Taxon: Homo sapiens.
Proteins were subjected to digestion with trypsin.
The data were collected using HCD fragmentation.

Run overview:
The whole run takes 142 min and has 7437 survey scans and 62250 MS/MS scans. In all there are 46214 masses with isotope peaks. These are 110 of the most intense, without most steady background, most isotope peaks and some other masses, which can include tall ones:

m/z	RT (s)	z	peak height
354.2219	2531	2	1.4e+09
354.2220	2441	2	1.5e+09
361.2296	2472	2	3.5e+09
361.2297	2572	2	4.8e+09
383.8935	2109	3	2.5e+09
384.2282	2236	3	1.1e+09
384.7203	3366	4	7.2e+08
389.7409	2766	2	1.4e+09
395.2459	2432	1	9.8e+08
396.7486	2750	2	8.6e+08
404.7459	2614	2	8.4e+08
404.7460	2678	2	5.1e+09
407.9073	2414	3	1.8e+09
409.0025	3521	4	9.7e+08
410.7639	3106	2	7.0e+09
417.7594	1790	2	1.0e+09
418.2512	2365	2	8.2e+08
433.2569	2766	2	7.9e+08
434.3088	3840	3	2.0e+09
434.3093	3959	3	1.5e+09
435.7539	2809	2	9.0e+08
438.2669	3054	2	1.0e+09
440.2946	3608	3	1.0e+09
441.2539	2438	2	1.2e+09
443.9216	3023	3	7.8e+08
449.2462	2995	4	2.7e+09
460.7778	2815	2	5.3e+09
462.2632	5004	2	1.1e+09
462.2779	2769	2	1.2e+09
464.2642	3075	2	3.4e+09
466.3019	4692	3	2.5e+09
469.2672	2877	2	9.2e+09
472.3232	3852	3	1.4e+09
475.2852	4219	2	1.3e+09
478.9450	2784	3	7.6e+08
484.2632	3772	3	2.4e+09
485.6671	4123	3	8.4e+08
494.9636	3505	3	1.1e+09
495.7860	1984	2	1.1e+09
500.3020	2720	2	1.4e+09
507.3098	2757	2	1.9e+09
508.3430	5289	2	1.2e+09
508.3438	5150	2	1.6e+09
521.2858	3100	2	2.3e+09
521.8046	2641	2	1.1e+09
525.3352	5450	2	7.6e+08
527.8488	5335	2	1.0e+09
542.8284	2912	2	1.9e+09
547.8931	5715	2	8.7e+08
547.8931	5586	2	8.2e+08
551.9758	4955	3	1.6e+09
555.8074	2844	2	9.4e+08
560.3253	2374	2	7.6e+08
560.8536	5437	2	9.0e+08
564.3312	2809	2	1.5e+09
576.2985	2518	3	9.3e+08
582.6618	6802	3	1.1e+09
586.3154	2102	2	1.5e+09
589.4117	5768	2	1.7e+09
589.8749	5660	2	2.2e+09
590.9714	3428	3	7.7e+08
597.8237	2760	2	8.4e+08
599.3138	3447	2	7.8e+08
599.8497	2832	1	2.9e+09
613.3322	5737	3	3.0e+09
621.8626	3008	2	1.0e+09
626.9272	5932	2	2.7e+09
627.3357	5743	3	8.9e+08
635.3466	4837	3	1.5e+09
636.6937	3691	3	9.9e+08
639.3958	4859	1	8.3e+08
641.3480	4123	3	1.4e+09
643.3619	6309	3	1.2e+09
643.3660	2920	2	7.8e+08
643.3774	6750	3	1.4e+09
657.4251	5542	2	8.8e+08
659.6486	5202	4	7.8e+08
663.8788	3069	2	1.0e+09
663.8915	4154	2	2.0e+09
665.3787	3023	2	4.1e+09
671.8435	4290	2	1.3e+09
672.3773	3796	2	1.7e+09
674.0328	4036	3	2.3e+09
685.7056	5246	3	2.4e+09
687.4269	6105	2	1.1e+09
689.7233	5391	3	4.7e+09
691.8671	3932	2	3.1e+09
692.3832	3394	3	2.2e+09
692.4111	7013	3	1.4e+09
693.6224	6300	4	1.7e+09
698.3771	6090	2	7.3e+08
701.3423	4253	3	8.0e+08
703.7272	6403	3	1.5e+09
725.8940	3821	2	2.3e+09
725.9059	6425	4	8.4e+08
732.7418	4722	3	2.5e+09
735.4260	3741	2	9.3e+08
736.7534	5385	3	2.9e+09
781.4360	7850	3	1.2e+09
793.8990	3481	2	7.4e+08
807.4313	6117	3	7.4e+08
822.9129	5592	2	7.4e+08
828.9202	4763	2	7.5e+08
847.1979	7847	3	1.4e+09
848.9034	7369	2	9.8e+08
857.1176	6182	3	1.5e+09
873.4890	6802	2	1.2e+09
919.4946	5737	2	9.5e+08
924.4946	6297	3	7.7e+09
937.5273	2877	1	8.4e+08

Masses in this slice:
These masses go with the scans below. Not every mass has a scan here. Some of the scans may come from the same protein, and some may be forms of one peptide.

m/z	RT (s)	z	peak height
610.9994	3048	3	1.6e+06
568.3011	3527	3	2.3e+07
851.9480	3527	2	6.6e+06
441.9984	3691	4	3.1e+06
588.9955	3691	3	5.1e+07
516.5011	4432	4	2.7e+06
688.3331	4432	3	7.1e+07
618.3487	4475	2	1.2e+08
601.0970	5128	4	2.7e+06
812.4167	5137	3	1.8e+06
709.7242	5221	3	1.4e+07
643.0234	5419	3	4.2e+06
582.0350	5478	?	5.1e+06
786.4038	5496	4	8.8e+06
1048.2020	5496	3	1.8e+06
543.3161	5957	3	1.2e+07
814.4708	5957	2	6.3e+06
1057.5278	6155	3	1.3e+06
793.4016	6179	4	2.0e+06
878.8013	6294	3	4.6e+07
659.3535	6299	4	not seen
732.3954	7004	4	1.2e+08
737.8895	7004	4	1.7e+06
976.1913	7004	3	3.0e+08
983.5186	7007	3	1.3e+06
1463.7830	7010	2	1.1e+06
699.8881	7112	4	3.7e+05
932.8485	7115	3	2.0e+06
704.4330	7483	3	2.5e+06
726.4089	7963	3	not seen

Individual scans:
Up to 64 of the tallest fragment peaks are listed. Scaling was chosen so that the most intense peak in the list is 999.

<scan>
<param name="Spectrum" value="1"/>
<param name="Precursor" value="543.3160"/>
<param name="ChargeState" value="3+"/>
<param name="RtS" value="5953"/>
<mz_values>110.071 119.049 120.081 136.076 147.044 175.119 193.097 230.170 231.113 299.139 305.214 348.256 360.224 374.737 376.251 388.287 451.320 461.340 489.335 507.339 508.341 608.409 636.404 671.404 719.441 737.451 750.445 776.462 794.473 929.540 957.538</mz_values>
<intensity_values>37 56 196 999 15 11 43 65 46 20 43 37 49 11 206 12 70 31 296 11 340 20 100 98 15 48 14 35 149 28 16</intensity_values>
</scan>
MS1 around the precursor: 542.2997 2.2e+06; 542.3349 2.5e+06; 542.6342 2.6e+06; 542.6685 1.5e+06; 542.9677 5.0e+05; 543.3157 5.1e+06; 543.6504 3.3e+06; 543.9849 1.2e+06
Matches:
1. (tmtpro)-AIFTGYYGK(tmtpro): 99%
Fragment ions: 136.076 (imm(Y)) | 508.341 (y2) | 489.335 (b2) | 376.251 (b1) | 120.081 (imm(F)) | 794.473 (b5) | 636.404 (b3) | 671.404 (y3) | 451.320 (y1) | 737.451 (b4) | 305.214 (intact tag) | 348.256 (a1) | 776.462 (b5-H2O) | 461.340 (a2) | 929.540 (a6) | 608.409 (a3) | 957.538 (b6) | 719.441 (b4-H2O)

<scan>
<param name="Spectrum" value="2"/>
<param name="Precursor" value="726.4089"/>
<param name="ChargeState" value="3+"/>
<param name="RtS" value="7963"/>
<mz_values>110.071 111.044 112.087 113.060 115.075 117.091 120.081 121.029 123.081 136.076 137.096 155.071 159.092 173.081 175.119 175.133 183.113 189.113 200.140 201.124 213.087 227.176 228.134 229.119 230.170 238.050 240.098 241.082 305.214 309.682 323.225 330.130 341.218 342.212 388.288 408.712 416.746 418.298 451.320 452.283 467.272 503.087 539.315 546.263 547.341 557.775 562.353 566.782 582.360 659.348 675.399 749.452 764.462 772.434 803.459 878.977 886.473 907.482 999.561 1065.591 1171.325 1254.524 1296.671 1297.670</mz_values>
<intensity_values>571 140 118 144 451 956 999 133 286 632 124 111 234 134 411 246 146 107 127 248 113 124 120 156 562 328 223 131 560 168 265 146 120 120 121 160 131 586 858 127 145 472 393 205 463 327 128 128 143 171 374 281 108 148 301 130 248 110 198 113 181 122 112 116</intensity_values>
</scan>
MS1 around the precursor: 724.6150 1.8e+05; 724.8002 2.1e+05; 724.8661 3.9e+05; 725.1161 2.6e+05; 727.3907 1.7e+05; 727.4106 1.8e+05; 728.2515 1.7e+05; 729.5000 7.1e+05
Matches:
1. (tmtpro)-FSPLTTNLINLLAENGR: 90%
Fragment ions: 120.081 (imm(F)) | 305.214 (intact tag) | 175.119 (y1) | 539.315 (b2) | 749.452 (b4) | 886.473 (y8) | 546.263 (y5) | 999.561 (y9) | 659.348 (y6) | 772.434 (y7) | 452.283 (b1) | 112.087 (imm(R-NH3)) | 1065.591 (b7)

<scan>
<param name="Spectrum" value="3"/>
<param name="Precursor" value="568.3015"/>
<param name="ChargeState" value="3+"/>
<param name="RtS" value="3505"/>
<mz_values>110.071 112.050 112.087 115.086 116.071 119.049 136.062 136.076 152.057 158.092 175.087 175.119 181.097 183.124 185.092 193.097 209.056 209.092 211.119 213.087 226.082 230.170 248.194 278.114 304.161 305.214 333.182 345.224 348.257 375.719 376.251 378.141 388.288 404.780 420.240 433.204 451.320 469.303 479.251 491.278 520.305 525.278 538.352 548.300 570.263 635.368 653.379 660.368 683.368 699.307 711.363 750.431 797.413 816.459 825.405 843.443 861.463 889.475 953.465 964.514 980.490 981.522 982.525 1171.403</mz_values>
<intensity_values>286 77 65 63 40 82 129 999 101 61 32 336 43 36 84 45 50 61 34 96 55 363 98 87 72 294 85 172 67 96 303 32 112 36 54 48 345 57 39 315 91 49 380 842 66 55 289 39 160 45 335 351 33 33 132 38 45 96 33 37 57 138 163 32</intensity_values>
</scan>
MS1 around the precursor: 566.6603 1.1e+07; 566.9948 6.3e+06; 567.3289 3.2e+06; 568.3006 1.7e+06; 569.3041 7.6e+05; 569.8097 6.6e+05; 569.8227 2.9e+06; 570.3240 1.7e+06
Matches:
1. (tmtpro)-ADGYNQPDSK(tmtpro): 99%
Fragment ions: 136.076 (imm(Y)) | 548.300 (b3) | 538.352 (y2) | 750.431 (y4) | 451.320 (y1) | 711.363 (b4) | 491.278 (b2) | 376.251 (b1) | 305.214 (intact tag) | 653.379 (y3) | 683.368 (a4) | 825.405 (b5) | 213.087 (int. PD) | 375.719 (y4++) | 520.305 (a3) | 278.114 (int. YN) | 185.092 (int. PD-CO) | 348.257 (a1) | 635.368 (y3-H2O) | 861.463 (y5-NH3) | 797.413 (a5) | 953.465 (b6)

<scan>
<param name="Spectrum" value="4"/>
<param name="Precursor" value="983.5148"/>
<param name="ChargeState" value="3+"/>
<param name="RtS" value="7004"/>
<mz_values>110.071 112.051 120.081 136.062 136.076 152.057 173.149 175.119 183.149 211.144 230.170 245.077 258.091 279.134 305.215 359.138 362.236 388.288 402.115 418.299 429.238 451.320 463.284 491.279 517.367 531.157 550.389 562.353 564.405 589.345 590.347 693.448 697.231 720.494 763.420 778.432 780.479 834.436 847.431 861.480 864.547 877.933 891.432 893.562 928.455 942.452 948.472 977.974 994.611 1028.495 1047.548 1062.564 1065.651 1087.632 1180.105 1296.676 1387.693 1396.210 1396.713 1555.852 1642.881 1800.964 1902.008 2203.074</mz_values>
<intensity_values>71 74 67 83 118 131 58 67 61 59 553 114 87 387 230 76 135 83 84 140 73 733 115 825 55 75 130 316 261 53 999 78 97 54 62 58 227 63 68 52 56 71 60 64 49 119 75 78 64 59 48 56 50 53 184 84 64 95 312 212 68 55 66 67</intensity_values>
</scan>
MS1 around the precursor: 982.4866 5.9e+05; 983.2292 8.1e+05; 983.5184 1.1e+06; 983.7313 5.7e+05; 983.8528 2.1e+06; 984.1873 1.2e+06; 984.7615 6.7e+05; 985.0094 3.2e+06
Matches:
1. (tmtpro)-GEVPC(cam)TVTSASPLEEATLSELK(tmtpro) with a sodium ion in place of a proton (+21.982 Da) (unlocalised): 90%
Fragment ions: 590.347 (b3) | 491.279 (b2) | 451.320 (y1) | 562.353 (a3) | 564.405 (y2) | 305.215 (intact tag) | 780.479 (y4) | 1555.852 (y11) | 1180.105 (y19++) | 362.236 (b1) | 463.284 (a2) | 258.091 (int. PC(cam)) | 693.448 (y3) | 359.138 (int. PC(cam)T) | 948.472 (b6) | 847.431 (b5) | 1642.881 (y12) | 1902.008 (y15) | 893.562 (y5) | 994.611 (y6) | 183.149 (int. PL-CO) | 211.144 (int. PL) | 778.432 (y11++) | 1800.964 (y14) | 1065.651 (y7) | 1047.548 (b7)

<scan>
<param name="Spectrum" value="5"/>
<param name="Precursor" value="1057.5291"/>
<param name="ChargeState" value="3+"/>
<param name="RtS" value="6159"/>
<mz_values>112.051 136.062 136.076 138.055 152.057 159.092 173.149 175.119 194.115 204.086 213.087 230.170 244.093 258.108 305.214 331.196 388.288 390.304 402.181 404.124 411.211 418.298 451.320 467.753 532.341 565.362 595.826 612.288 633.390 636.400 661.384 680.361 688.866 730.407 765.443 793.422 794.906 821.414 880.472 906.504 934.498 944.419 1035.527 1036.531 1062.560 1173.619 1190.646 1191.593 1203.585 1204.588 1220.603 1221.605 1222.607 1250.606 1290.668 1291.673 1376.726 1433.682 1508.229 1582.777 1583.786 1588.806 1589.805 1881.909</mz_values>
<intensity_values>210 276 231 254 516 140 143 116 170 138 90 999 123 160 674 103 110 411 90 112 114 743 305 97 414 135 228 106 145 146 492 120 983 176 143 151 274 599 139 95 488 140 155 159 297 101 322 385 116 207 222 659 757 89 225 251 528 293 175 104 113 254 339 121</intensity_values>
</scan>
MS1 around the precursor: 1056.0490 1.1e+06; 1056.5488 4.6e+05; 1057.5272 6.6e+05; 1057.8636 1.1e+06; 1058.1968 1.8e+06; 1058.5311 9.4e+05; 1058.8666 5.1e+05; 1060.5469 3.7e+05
Matches:
1. (tmtpro)-LNEC(cam)LQEVYEPDWPGRDEANK(tmtpro): 99%
Fragment ions: 688.866 (y9++) | 418.298 (b1) | 305.214 (intact tag) | 821.414 (b4) | 1376.726 (y9) | 661.384 (b3) | 934.498 (b5) | 532.341 (b2) | 390.304 (a1) | 1191.593 (b7) | 1589.805 (y11 M+1) | 1190.646 (y8) | 451.320 (y1) | 1062.560 (b6) | 794.906 (y11++) | 1588.806 (y11) | 1291.673 (b8 M+1) | 136.076 (imm(Y)) | 595.826 (y8++) | 1290.668 (b8) | 258.108 (int. QE) | 793.422 (a4) | 636.400 (y3) | 633.390 (a3) | 765.443 (y4) | 159.092 (imm(W)) | 880.472 (y5) | 565.362 (y2) | 244.093 (int. NE) | 1583.786 (b10 M+1) | 404.124 (int. NEC(cam)) | 1582.777 (b10) | 1173.619 (y8-NH3) | 906.504 (a5) | 402.181 (int. C(cam)LQ) | 213.087 (int. PD)

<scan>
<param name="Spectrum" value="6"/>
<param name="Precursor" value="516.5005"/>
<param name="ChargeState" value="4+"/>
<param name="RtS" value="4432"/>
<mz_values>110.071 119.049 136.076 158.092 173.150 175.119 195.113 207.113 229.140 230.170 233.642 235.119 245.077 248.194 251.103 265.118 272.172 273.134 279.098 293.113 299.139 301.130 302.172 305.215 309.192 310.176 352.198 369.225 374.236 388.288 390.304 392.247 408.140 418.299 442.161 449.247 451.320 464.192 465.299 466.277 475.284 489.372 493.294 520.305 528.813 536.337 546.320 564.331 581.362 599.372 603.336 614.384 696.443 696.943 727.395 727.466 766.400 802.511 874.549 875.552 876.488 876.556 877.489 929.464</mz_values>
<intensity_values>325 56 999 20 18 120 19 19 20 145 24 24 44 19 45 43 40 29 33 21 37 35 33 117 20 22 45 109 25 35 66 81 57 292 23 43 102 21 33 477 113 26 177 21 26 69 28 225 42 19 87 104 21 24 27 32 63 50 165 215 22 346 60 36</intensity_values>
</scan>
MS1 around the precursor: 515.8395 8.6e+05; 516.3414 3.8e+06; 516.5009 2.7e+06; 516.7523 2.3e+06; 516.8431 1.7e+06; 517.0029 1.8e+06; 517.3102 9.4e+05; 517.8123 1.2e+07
Matches:
1. (tmtpro)-STAYEDYYYHPPPR: 99%
Fragment ions: 136.076 (imm(Y)) | 466.277 (y4) | 110.071 (imm(H)) | 564.331 (b3) | 493.294 (b2) | 175.119 (y1) | 305.215 (intact tag) | 475.284 (b2-H2O) | 369.225 (y3) | 603.336 (y5) | 392.247 (b1) | 536.337 (a3) | 766.400 (y6) | 408.140 (int. YED) | 352.198 (y3-NH3) | 251.103 (int. DY-CO) | 245.077 (int. ED) | 265.118 (int. YE-CO) | 449.247 (y4-NH3) | 272.172 (y2) | 929.464 (y7) | 301.130 (int. YH) | 465.299 (a2) | 302.172 (y5++) | 279.098 (int. DY) | 273.134 (int. YH-CO) | 546.320 (b3-H2O) | 727.395 (b4) | 235.119 (int. HP) | 233.642 (y4++) | 442.161 (int. DYY) | 293.113 (int. YE) | 464.192 (int. YYH) | 158.092 (y1-NH3) | 195.113 (int. PP)

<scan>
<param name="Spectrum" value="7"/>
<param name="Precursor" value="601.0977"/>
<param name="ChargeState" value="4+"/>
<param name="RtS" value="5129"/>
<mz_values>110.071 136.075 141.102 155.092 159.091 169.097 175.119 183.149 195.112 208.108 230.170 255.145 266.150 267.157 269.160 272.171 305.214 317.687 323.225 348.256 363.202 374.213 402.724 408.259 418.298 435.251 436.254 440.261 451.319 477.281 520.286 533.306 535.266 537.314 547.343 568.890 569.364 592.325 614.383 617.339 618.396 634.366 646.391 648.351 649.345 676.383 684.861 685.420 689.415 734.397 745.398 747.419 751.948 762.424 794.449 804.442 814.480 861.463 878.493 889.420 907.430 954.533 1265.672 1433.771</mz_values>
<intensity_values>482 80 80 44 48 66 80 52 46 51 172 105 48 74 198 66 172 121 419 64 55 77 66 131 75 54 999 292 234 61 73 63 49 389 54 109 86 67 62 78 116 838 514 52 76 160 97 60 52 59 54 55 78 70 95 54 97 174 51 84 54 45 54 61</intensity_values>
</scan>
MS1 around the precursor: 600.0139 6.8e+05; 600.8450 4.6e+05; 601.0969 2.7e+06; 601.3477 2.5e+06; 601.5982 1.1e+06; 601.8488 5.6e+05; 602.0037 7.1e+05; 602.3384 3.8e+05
Matches: no confident match

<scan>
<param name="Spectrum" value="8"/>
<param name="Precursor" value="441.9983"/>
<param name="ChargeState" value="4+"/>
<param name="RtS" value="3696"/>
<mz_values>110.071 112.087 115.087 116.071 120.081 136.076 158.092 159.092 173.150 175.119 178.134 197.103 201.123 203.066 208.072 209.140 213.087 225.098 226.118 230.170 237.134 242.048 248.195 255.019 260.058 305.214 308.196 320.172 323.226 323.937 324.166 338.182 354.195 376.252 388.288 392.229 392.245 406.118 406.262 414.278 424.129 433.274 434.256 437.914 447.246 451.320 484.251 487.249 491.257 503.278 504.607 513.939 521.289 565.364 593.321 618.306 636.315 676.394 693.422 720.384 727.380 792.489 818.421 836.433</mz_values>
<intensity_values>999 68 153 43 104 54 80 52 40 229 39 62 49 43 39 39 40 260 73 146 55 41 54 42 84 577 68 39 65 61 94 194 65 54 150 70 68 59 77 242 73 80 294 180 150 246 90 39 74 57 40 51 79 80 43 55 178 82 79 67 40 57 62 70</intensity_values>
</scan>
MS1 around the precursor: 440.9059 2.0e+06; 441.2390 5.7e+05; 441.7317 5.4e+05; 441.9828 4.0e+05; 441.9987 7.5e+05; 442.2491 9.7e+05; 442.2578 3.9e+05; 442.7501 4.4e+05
Matches:
1. (tmtpro)-ESDLSHVQNK(tmtpro): 99%
Fragment ions: 110.071 (imm(H)) | 305.214 (intact tag) | 434.256 (b1) | 451.320 (y1) | 338.182 (int. LSH) | 636.315 (b3) | 324.166 (int. SHV) | 676.394 (y3-NH3) | 565.364 (y2) | 521.289 (b2) | 693.422 (y3) | 406.262 (a1) | 836.433 (b5) | 818.421 (b5-H2O) | 503.278 (b2-H2O) | 792.489 (y4) | 618.306 (b3-H2O) | 487.249 (b6++) | 320.172 (int. LSH-H2O)

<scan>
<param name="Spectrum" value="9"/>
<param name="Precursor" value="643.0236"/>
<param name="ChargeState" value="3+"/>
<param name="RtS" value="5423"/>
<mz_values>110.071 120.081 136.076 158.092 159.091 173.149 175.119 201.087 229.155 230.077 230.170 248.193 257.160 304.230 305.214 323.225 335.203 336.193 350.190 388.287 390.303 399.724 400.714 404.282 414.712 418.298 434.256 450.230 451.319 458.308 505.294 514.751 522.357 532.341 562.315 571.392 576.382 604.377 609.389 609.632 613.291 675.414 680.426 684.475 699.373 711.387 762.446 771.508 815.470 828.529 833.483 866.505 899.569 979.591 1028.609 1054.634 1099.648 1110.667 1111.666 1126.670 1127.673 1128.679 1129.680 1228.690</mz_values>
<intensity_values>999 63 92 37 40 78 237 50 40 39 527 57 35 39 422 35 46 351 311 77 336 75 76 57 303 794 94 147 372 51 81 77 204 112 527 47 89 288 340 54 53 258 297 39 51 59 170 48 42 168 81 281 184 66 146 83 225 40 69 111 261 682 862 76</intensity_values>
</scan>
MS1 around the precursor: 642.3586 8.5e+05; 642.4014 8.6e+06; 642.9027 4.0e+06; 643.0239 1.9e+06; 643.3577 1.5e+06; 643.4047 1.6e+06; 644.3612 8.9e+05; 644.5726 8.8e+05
Matches:
1. (tmtpro)-EAGHEAEAGSLLLAVR: 99%
Fragment ions: 110.071 (imm(H)) | 562.315 (b3) | 305.214 (intact tag) | 350.190 (b4++) | 414.712 (b5++) | 175.119 (y1) | 1099.648 (y11) | 899.569 (y9) | 828.529 (y8) | 450.230 (b6++) | 1028.609 (y10) | 434.256 (b1) | 505.294 (b2) | 514.751 (b7++) | 1228.690 (y12) | 613.291 (b10-H2O++) | 699.373 (b4) | 458.308 (y4) | 771.508 (y7) | 571.392 (y5) | 684.475 (y6) | 158.092 (y1-NH3) | 257.160 (y2-NH3)

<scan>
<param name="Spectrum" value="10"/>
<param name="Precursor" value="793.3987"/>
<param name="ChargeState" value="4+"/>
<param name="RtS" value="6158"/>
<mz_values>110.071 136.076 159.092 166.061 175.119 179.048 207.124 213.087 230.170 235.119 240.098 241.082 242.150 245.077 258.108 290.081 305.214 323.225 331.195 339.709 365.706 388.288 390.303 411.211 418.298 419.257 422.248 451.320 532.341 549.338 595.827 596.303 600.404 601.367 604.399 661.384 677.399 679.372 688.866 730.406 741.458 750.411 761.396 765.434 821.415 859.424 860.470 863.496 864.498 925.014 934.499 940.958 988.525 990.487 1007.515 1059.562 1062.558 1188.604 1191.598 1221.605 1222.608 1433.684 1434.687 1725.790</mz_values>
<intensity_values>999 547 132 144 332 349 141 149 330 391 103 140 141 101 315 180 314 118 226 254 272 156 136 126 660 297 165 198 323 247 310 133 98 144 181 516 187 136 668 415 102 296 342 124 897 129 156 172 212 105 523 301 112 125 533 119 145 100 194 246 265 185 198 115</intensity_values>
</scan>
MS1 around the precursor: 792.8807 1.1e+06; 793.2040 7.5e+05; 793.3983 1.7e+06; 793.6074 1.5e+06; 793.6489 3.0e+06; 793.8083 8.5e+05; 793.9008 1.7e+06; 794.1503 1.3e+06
Same neutral mass as scan 5, in a different charge state and at about the same time. The peaks in common include scan 5's b3, b4, b5, b6, b7, y1, y8++ and y9++.
Matches:
1. (tmtpro)-LNEC(cam)LQEVYEPDWPGRDEANK(tmtpro): 99%
Fragment ions: 821.415 (b4) | 688.866 (y9++) | 418.298 (b1) | 136.076 (imm(Y)) | 934.499 (b5) | 661.384 (b3) | 532.341 (b2) | 305.214 (intact tag) | 595.827 (y8++) | 940.958 (y13++) | 451.320 (y1) | 1191.598 (b7) | 1062.558 (b6) | 390.303 (a1) | 159.092 (imm(W)) | 859.424 (y12++) | 990.487 (y14++)
Apparently also in the isolation window: (tmtpro)-IMQNTDPHSQEYVEHLK(tmtpro)DEAQVC(cam)AIIER, charge 5, m/z 793.21; its peaks: 175.119 (y1) | 549.338 (b2) | 601.367 (y5) | 677.399 (b3) | 761.396 (y6) | 860.470 (y7) | 988.525 (y8) | 1007.515 (b6) | 1059.562 (y9) | 1188.604 (y10)

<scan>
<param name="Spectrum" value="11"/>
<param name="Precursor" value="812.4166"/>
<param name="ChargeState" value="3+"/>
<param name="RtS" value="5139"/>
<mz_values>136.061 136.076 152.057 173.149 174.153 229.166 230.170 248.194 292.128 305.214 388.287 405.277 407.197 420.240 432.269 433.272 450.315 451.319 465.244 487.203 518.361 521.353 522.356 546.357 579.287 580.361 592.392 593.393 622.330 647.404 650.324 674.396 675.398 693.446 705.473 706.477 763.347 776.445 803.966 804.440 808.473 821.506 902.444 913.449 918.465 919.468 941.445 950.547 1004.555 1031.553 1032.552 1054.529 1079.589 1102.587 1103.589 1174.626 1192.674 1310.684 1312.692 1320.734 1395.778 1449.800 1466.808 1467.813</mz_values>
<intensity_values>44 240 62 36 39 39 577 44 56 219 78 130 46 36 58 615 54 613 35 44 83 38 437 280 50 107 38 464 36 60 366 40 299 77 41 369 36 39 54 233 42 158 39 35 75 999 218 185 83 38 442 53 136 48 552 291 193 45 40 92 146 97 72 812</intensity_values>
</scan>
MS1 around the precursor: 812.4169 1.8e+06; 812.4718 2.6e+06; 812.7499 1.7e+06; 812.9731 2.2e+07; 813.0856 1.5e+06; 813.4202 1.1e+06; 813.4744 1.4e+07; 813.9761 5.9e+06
Matches:
1. (tmtpro)-C(cam)GGAYQIGTTANEDLEK(tmtpro): 99%
Fragment ions: 451.319 (y1) | 650.324 (b4) | 136.076 (imm(Y)) | 305.214 (intact tag) | 941.445 (b6) | 580.361 (y2) | 693.446 (y3) | 1054.529 (b7) | 579.287 (b3) | 808.473 (y4) | 622.330 (a4) | 913.449 (a6) | 465.244 (b1)

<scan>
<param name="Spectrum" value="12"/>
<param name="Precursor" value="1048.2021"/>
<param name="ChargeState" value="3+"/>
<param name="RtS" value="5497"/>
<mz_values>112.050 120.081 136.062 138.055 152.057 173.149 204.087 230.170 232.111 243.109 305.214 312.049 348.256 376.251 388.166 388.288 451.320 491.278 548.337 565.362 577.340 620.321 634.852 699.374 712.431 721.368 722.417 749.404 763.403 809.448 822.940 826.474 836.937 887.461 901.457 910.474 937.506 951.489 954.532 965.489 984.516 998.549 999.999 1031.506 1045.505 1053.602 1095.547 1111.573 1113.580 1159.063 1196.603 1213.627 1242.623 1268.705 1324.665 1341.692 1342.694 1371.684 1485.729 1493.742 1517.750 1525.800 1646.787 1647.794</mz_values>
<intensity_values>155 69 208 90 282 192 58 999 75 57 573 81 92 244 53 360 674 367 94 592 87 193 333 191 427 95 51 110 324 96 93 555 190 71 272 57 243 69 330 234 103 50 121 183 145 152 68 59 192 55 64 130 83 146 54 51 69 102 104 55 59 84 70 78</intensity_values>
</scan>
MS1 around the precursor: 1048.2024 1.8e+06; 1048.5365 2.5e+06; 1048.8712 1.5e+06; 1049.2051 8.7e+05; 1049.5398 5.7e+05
Matches:
1. (tmtpro)-ADETK(tmtpro)DEQFEQC(cam)VQNFNK(tmtpro): 99%
Fragment ions: 451.320 (y1) | 565.362 (y2) | 305.214 (intact tag) | 826.474 (y4) | 712.431 (y3) | 491.278 (b2) | 634.852 (b6++) | 954.532 (y5) | 763.403 (b8++) | 901.457 (b10++) | 376.251 (b1) | 937.506 (y5-NH3) | 965.489 (b11++) | 620.321 (b3) | 699.374 (b7++) | 836.937 (b9++) | 1053.602 (y6) | 1268.705 (b6) | 1045.505 (b12++) | 1213.627 (y7) | 809.448 (y4-NH3) | 721.368 (b4) | 548.337 (y2-NH3) | 348.256 (a1) | 577.340 (b5++) | 1525.800 (b8) | 1342.694 (y8 M+1) | 120.081 (imm(F)) | 1196.603 (y7-NH3) | 243.109 (int. QN) | 1159.063 (b14++) | 1324.665 (y8-NH3) | 388.166 (int. QC(cam)V) | 1341.692 (y8)

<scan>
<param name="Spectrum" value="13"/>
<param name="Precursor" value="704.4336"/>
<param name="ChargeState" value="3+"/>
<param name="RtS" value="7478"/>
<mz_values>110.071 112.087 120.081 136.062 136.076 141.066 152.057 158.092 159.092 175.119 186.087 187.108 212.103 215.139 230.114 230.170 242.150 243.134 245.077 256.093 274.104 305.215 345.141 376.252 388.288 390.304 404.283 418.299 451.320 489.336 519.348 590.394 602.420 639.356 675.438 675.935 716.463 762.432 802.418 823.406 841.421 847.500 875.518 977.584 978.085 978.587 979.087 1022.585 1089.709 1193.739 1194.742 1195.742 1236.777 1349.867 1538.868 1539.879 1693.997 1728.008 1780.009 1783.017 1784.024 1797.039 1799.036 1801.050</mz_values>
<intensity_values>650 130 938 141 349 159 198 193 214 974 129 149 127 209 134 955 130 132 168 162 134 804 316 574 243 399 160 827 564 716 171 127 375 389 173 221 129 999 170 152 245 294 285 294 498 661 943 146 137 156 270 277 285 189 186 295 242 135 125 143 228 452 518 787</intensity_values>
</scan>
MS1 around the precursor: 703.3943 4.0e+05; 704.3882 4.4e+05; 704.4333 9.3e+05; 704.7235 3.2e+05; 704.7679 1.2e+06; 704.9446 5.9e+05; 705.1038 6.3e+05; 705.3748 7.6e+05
Matches:
1. (tmtpro)-ITQDIFQQLLK(tmtpro)R: 99%
Fragment ions: 762.432 (b4) | 175.119 (y1) | 120.081 (imm(F)) | 418.299 (b1) | 305.215 (intact tag) | 390.304 (a1) | 345.141 (int. TQD) | 847.500 (y11++) | 875.518 (b5) | 1236.777 (y7) | 1693.997 (y11) | 675.935 (y8++ M+1) | 158.092 (y1-NH3) | 1349.867 (y8) | 675.438 (y8++) | 519.348 (b2) | 1022.585 (b6) | 1089.709 (y6) | 112.087 (imm(R-NH3)) | 590.394 (y2-NH3)

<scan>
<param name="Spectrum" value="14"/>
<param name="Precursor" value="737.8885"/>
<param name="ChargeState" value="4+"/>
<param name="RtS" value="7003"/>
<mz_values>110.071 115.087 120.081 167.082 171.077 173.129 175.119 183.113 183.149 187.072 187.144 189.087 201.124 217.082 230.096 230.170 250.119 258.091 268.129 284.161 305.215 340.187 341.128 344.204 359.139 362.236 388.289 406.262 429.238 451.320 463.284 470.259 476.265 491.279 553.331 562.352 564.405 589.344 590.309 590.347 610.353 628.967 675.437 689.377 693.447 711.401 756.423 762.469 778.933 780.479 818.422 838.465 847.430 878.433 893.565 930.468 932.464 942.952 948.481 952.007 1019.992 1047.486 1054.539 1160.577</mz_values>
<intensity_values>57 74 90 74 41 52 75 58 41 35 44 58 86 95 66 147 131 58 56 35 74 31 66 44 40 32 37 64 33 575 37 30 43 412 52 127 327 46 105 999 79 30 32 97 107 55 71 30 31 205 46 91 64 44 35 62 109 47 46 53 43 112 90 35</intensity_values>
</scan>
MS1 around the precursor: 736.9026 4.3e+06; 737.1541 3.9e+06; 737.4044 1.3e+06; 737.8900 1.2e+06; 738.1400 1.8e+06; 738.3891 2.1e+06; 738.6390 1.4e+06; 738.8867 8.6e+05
Matches:
1. (tmtpro)-GEVPC(cam)TVTSASPLEEATLSELK(tmtpro), carrying a sodium ion in place of a proton (+21.982 Da) at an undetermined site: 40%
2. none of these: 60%
Fragment ions: 590.347 (b3) | 451.320 (y1) | 491.279 (b2) | 564.405 (y2) | 780.479 (y4) | 562.352 (a3) | 693.447 (y3) | 217.082 (int. SE) | 201.124 (int. TV) | 305.215 (intact tag) | 341.128 (int. PC(cam)T-H2O) | 230.096 (int. PC(cam)-CO) | 847.430 (b5) | 930.468 (b6-H2O) | 258.091 (int. PC(cam)) | 189.087 (int. TS) | 183.113 (int. TV-H2O) | 173.129 (int. TV-CO) | 948.481 (b6) | 171.077 (int. TS-H2O) | 359.139 (int. PC(cam)T) | 463.284 (a2) | 893.565 (y5) | 675.437 (y3-H2O) | 362.236 (b1) | 762.469 (y4-H2O)

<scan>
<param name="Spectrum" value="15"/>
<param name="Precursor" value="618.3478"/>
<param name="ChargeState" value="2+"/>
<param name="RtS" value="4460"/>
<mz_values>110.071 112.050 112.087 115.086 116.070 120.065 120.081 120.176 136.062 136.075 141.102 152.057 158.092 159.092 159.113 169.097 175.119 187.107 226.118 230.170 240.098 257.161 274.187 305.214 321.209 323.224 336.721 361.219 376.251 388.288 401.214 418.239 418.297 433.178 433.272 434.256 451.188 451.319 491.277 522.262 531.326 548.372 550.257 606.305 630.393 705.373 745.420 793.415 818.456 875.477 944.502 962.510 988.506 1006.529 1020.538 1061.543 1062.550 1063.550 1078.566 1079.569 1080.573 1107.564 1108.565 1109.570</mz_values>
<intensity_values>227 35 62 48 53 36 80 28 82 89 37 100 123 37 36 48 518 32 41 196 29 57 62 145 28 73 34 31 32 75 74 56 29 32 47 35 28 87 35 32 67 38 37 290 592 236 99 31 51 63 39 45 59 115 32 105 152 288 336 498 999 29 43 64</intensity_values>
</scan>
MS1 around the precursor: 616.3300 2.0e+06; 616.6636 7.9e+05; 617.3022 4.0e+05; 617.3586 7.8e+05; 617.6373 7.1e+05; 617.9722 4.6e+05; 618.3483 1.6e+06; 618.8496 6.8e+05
Matches:
1. (tmtpro)-GEDVLGSVR: 99%
Fragment ions: 630.393 (y6) | 175.119 (y1) | 606.305 (b3) | 705.373 (b4) | 305.214 (intact tag) | 158.092 (y1-NH3) | 745.420 (y7) | 401.214 (y4-NH3) | 531.326 (y5) | 875.477 (b6) | 112.087 (imm(R-NH3)) | 274.187 (y2) | 257.161 (y2-NH3) | 418.239 (y4) | 818.456 (b5) | 962.510 (b7) | 944.502 (b7-H2O) | 491.277 (b2) | 361.219 (y3)

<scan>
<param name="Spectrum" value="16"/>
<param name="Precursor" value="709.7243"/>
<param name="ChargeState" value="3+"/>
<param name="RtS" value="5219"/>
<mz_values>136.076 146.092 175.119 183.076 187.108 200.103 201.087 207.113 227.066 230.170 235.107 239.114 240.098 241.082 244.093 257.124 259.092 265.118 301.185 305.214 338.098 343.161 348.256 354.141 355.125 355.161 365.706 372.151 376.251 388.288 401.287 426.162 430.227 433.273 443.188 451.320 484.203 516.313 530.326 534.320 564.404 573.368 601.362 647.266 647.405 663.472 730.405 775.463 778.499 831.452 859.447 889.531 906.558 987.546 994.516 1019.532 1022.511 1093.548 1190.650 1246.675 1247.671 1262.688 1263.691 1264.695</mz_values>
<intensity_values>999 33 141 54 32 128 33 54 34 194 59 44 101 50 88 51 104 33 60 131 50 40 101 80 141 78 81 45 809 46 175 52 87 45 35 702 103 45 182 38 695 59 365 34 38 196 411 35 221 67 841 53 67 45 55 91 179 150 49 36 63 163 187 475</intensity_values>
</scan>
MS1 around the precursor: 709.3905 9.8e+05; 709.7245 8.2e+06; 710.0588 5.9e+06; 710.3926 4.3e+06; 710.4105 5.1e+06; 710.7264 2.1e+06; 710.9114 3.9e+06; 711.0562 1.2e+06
Matches:
1. (tmtpro)-APGAEEYAQQDVLK(tmtpro): 99%
Fragment ions: 136.076 (imm(Y)) | 859.447 (b6) | 376.251 (b1) | 451.320 (y1) | 564.404 (y2) | 730.405 (b5) | 601.362 (b4) | 778.499 (y4) | 663.472 (y3) | 530.326 (b3) | 1022.511 (b7) | 1093.548 (b8) | 305.214 (intact tag) | 200.103 (int. AQ) | 259.092 (int. EE) | 484.203 (int. PGAEE) | 348.256 (a1) | 244.093 (int. QD) | 355.161 (int. PGAE) | 906.558 (y5) | 831.452 (a6) | 573.368 (a4) | 235.107 (int. YA) | 994.516 (a7) | 207.113 (int. YA-CO) | 183.076 (int. AE-H2O) | 889.531 (y5-NH3) | 257.124 (int. QQ) | 241.082 (int. EE-H2O) | 372.151 (int. QQD) | 343.161 (int. QDV) | 443.188 (int. AQQD) | 647.266 (int. PGAEEY) | 201.087 (int. AE)
Apparently also in the isolation window: (tmtpro)-QTLQEDLLR, charge 2, m/z 710.41; its peaks: 175.119 (y1) | 401.287 (y3) | 516.313 (y4) | 534.320 (b2) | 647.405 (b3) | 775.463 (b4) | 987.546 (y8) | 1019.532 (b6)

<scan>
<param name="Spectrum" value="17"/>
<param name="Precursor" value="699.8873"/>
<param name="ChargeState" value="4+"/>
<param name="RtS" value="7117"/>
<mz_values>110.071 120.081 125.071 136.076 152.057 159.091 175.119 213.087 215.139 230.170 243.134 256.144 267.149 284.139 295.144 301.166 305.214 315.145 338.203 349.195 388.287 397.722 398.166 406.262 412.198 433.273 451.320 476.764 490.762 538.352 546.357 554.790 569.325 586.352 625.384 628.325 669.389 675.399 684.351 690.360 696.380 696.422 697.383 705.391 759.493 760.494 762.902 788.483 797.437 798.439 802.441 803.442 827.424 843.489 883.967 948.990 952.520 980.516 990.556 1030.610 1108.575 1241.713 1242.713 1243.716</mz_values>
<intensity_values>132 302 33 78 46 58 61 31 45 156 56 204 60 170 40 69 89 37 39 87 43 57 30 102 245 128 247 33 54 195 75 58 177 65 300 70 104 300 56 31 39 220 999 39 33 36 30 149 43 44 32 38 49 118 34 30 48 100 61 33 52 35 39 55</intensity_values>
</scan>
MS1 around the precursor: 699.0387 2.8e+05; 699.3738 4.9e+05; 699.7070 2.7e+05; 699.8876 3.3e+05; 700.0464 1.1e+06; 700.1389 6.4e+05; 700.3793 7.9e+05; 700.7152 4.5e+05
Matches:
1. (tmtpro)-QIEILELEDLEK(tmtpro)EC(cam)SLAR: 90%
Fragment ions: 675.399 (b3) | 788.483 (b4) | 433.273 (b1) | 305.214 (intact tag) | 546.357 (b2) | 175.119 (y1) | 827.424 (y11++) | 295.144 (y5-NH3++) | 696.380 (y9-H2O++) | 705.391 (y9++) | 883.967 (y12++) | 1030.610 (b6) | 762.902 (y10++)
Apparently also in the isolation window: (tmtpro)-TYQPWQFFASSK(tmtpro), charge 3, m/z 700.05; its peaks: 451.320 (y1) | 538.352 (y2) | 569.325 (b2) | 625.384 (y3) | 696.422 (y4) | 697.383 (b3) | 843.489 (y5) | 980.516 (b5) | 990.556 (y6) | 1108.575 (b6)

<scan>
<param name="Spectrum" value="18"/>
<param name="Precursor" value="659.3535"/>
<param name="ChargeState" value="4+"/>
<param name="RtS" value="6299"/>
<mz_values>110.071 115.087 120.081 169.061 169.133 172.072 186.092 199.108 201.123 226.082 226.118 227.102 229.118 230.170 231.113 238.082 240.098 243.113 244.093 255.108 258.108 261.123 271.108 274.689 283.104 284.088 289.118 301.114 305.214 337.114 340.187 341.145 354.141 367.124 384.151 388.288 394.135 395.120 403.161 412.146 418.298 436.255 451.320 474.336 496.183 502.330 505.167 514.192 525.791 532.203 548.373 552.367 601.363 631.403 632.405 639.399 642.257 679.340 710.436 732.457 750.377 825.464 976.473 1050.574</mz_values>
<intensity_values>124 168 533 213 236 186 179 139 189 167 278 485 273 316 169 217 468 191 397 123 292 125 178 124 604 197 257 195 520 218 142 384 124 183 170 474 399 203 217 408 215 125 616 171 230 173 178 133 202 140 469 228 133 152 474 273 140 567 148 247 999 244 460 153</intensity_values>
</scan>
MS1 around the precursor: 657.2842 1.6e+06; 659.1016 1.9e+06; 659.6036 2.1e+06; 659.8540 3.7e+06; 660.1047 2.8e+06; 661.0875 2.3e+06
Matches:
1. (tmtpro)-MGGEAPELALDPVPQDASTK(tmtpro): 99%
Fragment ions: 750.377 (b5) | 451.320 (y1) | 679.340 (b4) | 305.214 (intact tag) | 240.098 (int. GEA-H2O) | 976.473 (b7) | 244.093 (int. GGE) | 341.145 (int. PQD) | 258.108 (int. GEA) | 639.399 (y3) | 825.464 (y5) | 552.367 (y2) | 525.791 (y7++) | 226.082 (int. GGE-H2O) | 1050.574 (y7) | 710.436 (y4) | 340.187 (int. PEL) | 436.255 (b1)

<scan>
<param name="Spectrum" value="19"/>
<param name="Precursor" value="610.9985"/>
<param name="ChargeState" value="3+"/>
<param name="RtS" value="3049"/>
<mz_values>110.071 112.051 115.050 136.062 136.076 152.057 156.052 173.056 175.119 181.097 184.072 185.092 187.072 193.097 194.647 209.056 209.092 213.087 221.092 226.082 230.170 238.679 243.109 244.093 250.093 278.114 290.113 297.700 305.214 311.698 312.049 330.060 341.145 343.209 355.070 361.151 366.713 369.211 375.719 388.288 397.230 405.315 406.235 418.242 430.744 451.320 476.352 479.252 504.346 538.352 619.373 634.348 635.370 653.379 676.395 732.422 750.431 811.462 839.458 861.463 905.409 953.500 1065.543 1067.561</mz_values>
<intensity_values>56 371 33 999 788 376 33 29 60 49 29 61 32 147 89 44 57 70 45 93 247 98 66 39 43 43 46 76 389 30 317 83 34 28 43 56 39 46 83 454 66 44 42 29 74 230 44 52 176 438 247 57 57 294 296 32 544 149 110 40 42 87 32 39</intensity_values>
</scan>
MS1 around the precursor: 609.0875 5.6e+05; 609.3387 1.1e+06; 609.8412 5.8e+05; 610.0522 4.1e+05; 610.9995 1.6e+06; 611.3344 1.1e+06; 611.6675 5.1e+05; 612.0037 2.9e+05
Relative to scan 3, the neutral mass is about 128.09 Da heavier. The peaks in common include scan 3's y1, y2, y3, y4 and y4++. Moved by the same mass: that scan's b1 to 504.346 (b2 here), b2 to 619.373 (b3 here), b3 to 676.395 (b4 here), b4 to 839.458 (b5 here), b5 to 953.500 (b6 here).
Matches:
1. K(tmtpro)ADGYNQPDSK(tmtpro): 98%
Fragment ions: 136.076 (imm(Y)) | 750.431 (y4) | 538.352 (y2) | 305.214 (intact tag) | 676.395 (b4) | 653.379 (y3) | 619.373 (b3) | 451.320 (y1) | 504.346 (b2) | 811.462 (a5) | 193.097 (int. GY-CO) | 839.458 (b5) | 953.500 (b6) | 375.719 (y4++) | 430.744 (y5-H2O++) | 213.087 (int. PD) | 243.109 (int. NQ) | 185.092 (int. PD-CO) | 635.370 (y3-H2O) | 221.092 (int. GY) | 476.352 (a2) | 405.315 (a1) | 278.114 (int. YN) | 861.463 (y5-NH3) | 244.093 (int. ADG) | 366.713 (y4-H2O++) | 341.145 (int. QPD) | 187.072 (int. AD) | 732.422 (y4-H2O) | 173.056 (int. DG)

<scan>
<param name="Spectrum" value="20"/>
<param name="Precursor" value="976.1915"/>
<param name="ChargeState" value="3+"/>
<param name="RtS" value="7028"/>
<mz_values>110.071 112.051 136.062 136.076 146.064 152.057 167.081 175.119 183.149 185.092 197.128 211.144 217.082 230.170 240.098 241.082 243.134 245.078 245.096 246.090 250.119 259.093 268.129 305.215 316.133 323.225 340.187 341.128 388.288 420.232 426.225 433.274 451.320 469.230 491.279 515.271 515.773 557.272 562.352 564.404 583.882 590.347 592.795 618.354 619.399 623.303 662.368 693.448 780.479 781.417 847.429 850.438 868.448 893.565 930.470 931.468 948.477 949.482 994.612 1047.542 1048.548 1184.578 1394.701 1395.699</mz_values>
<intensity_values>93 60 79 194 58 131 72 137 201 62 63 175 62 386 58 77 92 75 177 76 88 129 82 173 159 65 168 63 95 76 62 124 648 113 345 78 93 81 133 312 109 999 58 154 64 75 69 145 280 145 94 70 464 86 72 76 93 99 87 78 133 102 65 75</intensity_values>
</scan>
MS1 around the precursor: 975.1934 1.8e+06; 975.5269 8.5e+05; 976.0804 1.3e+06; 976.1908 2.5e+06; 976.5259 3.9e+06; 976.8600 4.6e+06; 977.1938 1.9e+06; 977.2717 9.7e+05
Against scan 4, the neutral mass is about 21.97 Da lighter. The peaks in common include scan 4's b6, b7, y1, y2, y3, y4, y5 and y6.
Matches:
1. (tmtpro)-GEVPC(cam)TVTSASPLEEATLSELK(tmtpro): 99%
Fragment ions: 590.347 (b3) | 451.320 (y1) | 491.279 (b2) | 564.404 (y2) | 780.479 (y4) | 305.215 (intact tag) | 340.187 (int. PLE) | 693.448 (y3) | 562.352 (a3) | 469.230 (int. PLEE) | 949.482 (b6 M+1) | 847.429 (b5) | 948.477 (b6) | 994.612 (y6) | 893.565 (y5) | 1047.542 (b7) | 931.468 (b6-H2O M+1) | 930.470 (b6-H2O) | 662.368 (y9++)

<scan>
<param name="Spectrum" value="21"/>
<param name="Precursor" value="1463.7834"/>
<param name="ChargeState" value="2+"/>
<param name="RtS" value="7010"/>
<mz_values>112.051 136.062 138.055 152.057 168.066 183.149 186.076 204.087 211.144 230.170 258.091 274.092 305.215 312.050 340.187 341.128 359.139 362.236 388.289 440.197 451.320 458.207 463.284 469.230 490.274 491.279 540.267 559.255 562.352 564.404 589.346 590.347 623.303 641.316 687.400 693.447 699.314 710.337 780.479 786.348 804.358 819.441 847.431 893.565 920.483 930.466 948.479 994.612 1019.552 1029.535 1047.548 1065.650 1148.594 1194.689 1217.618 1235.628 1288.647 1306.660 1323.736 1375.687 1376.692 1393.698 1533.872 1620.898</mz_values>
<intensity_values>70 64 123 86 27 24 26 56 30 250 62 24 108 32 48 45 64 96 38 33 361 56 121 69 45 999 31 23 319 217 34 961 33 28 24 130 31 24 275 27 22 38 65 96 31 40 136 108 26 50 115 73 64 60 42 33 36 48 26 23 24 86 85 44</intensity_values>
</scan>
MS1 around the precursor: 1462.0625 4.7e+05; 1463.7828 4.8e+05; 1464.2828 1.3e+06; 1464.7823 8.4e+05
The same neutral mass as scan 20, at another charge and at about the same time. Recurring here: that scan's b6, b7, y1, y2, y3, y4, y5 and y6.
Matches:
1. (tmtpro)-GEVPC(cam)TVTSASPLEEATLSELK(tmtpro): 99%
Fragment ions: 491.279 (b2) | 590.347 (b3) | 451.320 (y1) | 562.352 (a3) | 780.479 (y4) | 564.404 (y2) | 948.479 (b6) | 693.447 (y3) | 463.284 (a2) | 1047.548 (b7) | 305.215 (intact tag) | 994.612 (y6) | 362.236 (b1) | 893.565 (y5) | 1393.698 (b11) | 1533.872 (y11) | 1065.650 (y7) | 469.230 (int. PLEE) | 847.431 (b5) | 1148.594 (b8) | 359.139 (int. PC(cam)T) | 258.091 (int. PC(cam)) | 1194.689 (y8) | 458.207 (int. VPC(cam)T) | 1029.535 (b7-H2O) | 340.187 (int. PLE) | 1306.660 (b10) | 341.128 (int. PC(cam)T-H2O) | 1620.898 (y12) | 1217.618 (b9-H2O) | 930.466 (b6-H2O) | 819.441 (a5) | 1288.647 (b10-H2O) | 1235.628 (b9) | 540.267 (int. PLEEA) | 920.483 (a6) | 211.144 (int. PL) | 641.316 (int. PLEEAT) | 1323.736 (y9) | 1019.552 (a7) | 687.400 (b4) | 1376.692 (b11-H2O M+1) | 183.149 (int. PL-CO) | 1375.687 (b11-H2O) | 559.255 (int. PC(cam)TVT)

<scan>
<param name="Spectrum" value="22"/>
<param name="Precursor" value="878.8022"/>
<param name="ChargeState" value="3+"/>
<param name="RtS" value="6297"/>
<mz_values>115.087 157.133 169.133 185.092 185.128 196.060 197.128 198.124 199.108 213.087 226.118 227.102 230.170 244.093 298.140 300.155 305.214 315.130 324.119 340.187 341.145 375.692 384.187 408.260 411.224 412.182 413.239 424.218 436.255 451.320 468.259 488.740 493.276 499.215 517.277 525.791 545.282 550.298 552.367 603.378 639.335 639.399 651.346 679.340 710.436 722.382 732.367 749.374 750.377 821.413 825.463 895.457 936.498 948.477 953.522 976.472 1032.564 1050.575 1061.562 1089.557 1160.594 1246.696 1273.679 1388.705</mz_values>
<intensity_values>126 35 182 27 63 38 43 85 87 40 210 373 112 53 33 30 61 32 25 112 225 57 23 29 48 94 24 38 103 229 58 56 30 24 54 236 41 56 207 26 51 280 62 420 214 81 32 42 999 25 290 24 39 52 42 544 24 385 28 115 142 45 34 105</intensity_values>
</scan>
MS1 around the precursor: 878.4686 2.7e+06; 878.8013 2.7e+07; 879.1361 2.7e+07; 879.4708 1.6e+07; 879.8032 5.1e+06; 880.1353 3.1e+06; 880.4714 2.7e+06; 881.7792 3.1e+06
The same neutral mass as scan 18, in a different charge state and at about the same time. The peaks in common include that scan's b7, y1, y2, y3, y4, y5, y7 and y7++.
Matches:
1. (tmtpro)-MGGEAPELALDPVPQDASTK(tmtpro): 99%
Fragment ions: 750.377 (b5) | 976.472 (b7) | 679.340 (b4) | 1050.575 (y7) | 227.102 (int. PE) | 825.463 (y5) | 639.399 (y3) | 525.791 (y7++) | 451.320 (y1) | 341.145 (int. PQD) | 710.436 (y4) | 226.118 (int. PQ) | 552.367 (y2) | 169.133 (int. PV-CO) | 1160.594 (b9) | 1089.557 (b8) | 340.187 (int. PEL) | 1388.705 (b11) | 436.255 (b1) | 412.182 (int. PQDA) | 199.108 (int. PE-CO) | 198.124 (int. PQ-CO) | 722.382 (a5) | 185.128 (int. LA) | 651.346 (a4) | 305.214 (intact tag) | 468.259 (y6-H2O++) | 550.298 (b3) | 517.277 (y7-NH3++) | 244.093 (int. QD) | 948.477 (a7) | 639.335 (int. PELALD) | 411.224 (int. APEL) | 1246.696 (y9) | 197.128 (int. PV) | 953.522 (y6) | 213.087 (int. DP) | 936.498 (y6-NH3) | 157.133 (int. LA-CO) | 1273.679 (b10) | 298.140 (int. EAP) | 732.367 (b5-H2O) | 315.130 (int. QDA) | 300.155 (int. ALD) | 493.276 (b2) | 408.260 (a1) | 1061.562 (a8) | 185.092 (int. DP-CO) | 1032.564 (y7-H2O) | 499.215 (int. PQDAS) | 413.239 (y5++)

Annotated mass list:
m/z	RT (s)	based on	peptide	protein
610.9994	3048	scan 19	K(tmtpro)ADGYNQPDSK(tmtpro)	HNRNPR (or a close relative)
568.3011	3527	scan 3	(tmtpro)-ADGYNQPDSK(tmtpro)	HNRNPR (or a close relative)
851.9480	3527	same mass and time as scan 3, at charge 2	(tmtpro)-ADGYNQPDSK(tmtpro)	HNRNPR (or a close relative)
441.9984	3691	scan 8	(tmtpro)-ESDLSHVQNK(tmtpro)	HNRNPR
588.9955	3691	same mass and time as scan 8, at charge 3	(tmtpro)-ESDLSHVQNK(tmtpro)	HNRNPR
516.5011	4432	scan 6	(tmtpro)-STAYEDYYYHPPPR	HNRNPR
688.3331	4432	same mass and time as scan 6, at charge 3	(tmtpro)-STAYEDYYYHPPPR	HNRNPR
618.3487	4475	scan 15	(tmtpro)-GEDVLGSVR	MARS1
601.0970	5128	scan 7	no label	-
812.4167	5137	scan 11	(tmtpro)-C(cam)GGAYQIGTTANEDLEK(tmtpro)	NBAS
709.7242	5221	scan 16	(tmtpro)-APGAEEYAQQDVLK(tmtpro)	CNP
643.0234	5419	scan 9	(tmtpro)-EAGHEAEAGSLLLAVR	NBAS
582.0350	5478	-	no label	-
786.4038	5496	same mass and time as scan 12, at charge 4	(tmtpro)-ADETK(tmtpro)DEQFEQC(cam)VQNFNK(tmtpro)	BIN1
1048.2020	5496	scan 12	(tmtpro)-ADETK(tmtpro)DEQFEQC(cam)VQNFNK(tmtpro)	BIN1
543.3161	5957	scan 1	(tmtpro)-AIFTGYYGK(tmtpro)	CNP
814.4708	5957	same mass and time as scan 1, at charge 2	(tmtpro)-AIFTGYYGK(tmtpro)	CNP
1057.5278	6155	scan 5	(tmtpro)-LNEC(cam)LQEVYEPDWPGRDEANK(tmtpro)	BIN1
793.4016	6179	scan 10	(tmtpro)-LNEC(cam)LQEVYEPDWPGRDEANK(tmtpro)	BIN1
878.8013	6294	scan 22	(tmtpro)-MGGEAPELALDPVPQDASTK(tmtpro)	BAX
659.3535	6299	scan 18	(tmtpro)-MGGEAPELALDPVPQDASTK(tmtpro)	BAX
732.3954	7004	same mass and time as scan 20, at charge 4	(tmtpro)-GEVPC(cam)TVTSASPLEEATLSELK(tmtpro)	ATP5PO
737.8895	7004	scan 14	(tmtpro)-GEVPC(cam)TVTSASPLEEATLSELK(tmtpro) plus a sodium ion in place of a proton (+21.982 Da), site not determined (only a guess)	ATP5PO, if the peptide is right
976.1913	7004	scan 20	(tmtpro)-GEVPC(cam)TVTSASPLEEATLSELK(tmtpro)	ATP5PO
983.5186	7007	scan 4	(tmtpro)-GEVPC(cam)TVTSASPLEEATLSELK(tmtpro) with a sodium ion in place of a proton (+21.982 Da) (unlocalised)	ATP5PO
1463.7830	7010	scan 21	(tmtpro)-GEVPC(cam)TVTSASPLEEATLSELK(tmtpro)	ATP5PO
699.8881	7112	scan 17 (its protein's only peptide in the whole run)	(tmtpro)-QIEILELEDLEK(tmtpro)EC(cam)SLAR	NUP160 (rests on one peptide)
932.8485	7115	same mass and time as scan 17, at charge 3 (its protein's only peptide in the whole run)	(tmtpro)-QIEILELEDLEK(tmtpro)EC(cam)SLAR	NUP160 (rests on one peptide)
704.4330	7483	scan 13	(tmtpro)-ITQDIFQQLLK(tmtpro)R	MARS1
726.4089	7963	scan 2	(tmtpro)-FSPLTTNLINLLAENGR	ATP5PO

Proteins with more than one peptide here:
- Scans 1 and 16: 2 peptides of 2',3'-cyclic-nucleotide 3'-phosphodiesterase (CNP, P09543). These scans cover residues 262-275 and 392-400 of its 421 residues.
- Scans 2, 4, 20 and 21: 2 peptides of ATP synthase peripheral stalk subunit OSCP, mitochondrial (ATP5PO, P48047). These scans cover residues 101-117 and 137-158 of its 213 residues. Scan 14 may belong here too.
- Scans 3, 6, 8 and 19: 4 peptides of Heterogeneous nuclear ribonucleoprotein R (HNRNPR, O43390). These scans cover residues 85-94, 428-441 and 574-584 of its 633 residues. 2 of the peptides could also come from a close relative.
- Scans 5, 10 and 12: 2 peptides of Myc box-dependent-interacting protein 1 (BIN1, O00499). These scans cover residues 36-53 and 82-102 of its 593 residues.
- Scans 9 and 11: 2 peptides of NBAS subunit of NRZ tethering complex (NBAS, A2RRP1). These scans cover residues 1453-1469 and 2336-2351 of its 2371 residues.
- Scans 13 and 15: 2 peptides of Methionine--tRNA ligase, cytoplasmic (MARS1, P56192). These scans cover residues 110-118 and 365-376 of its 900 residues.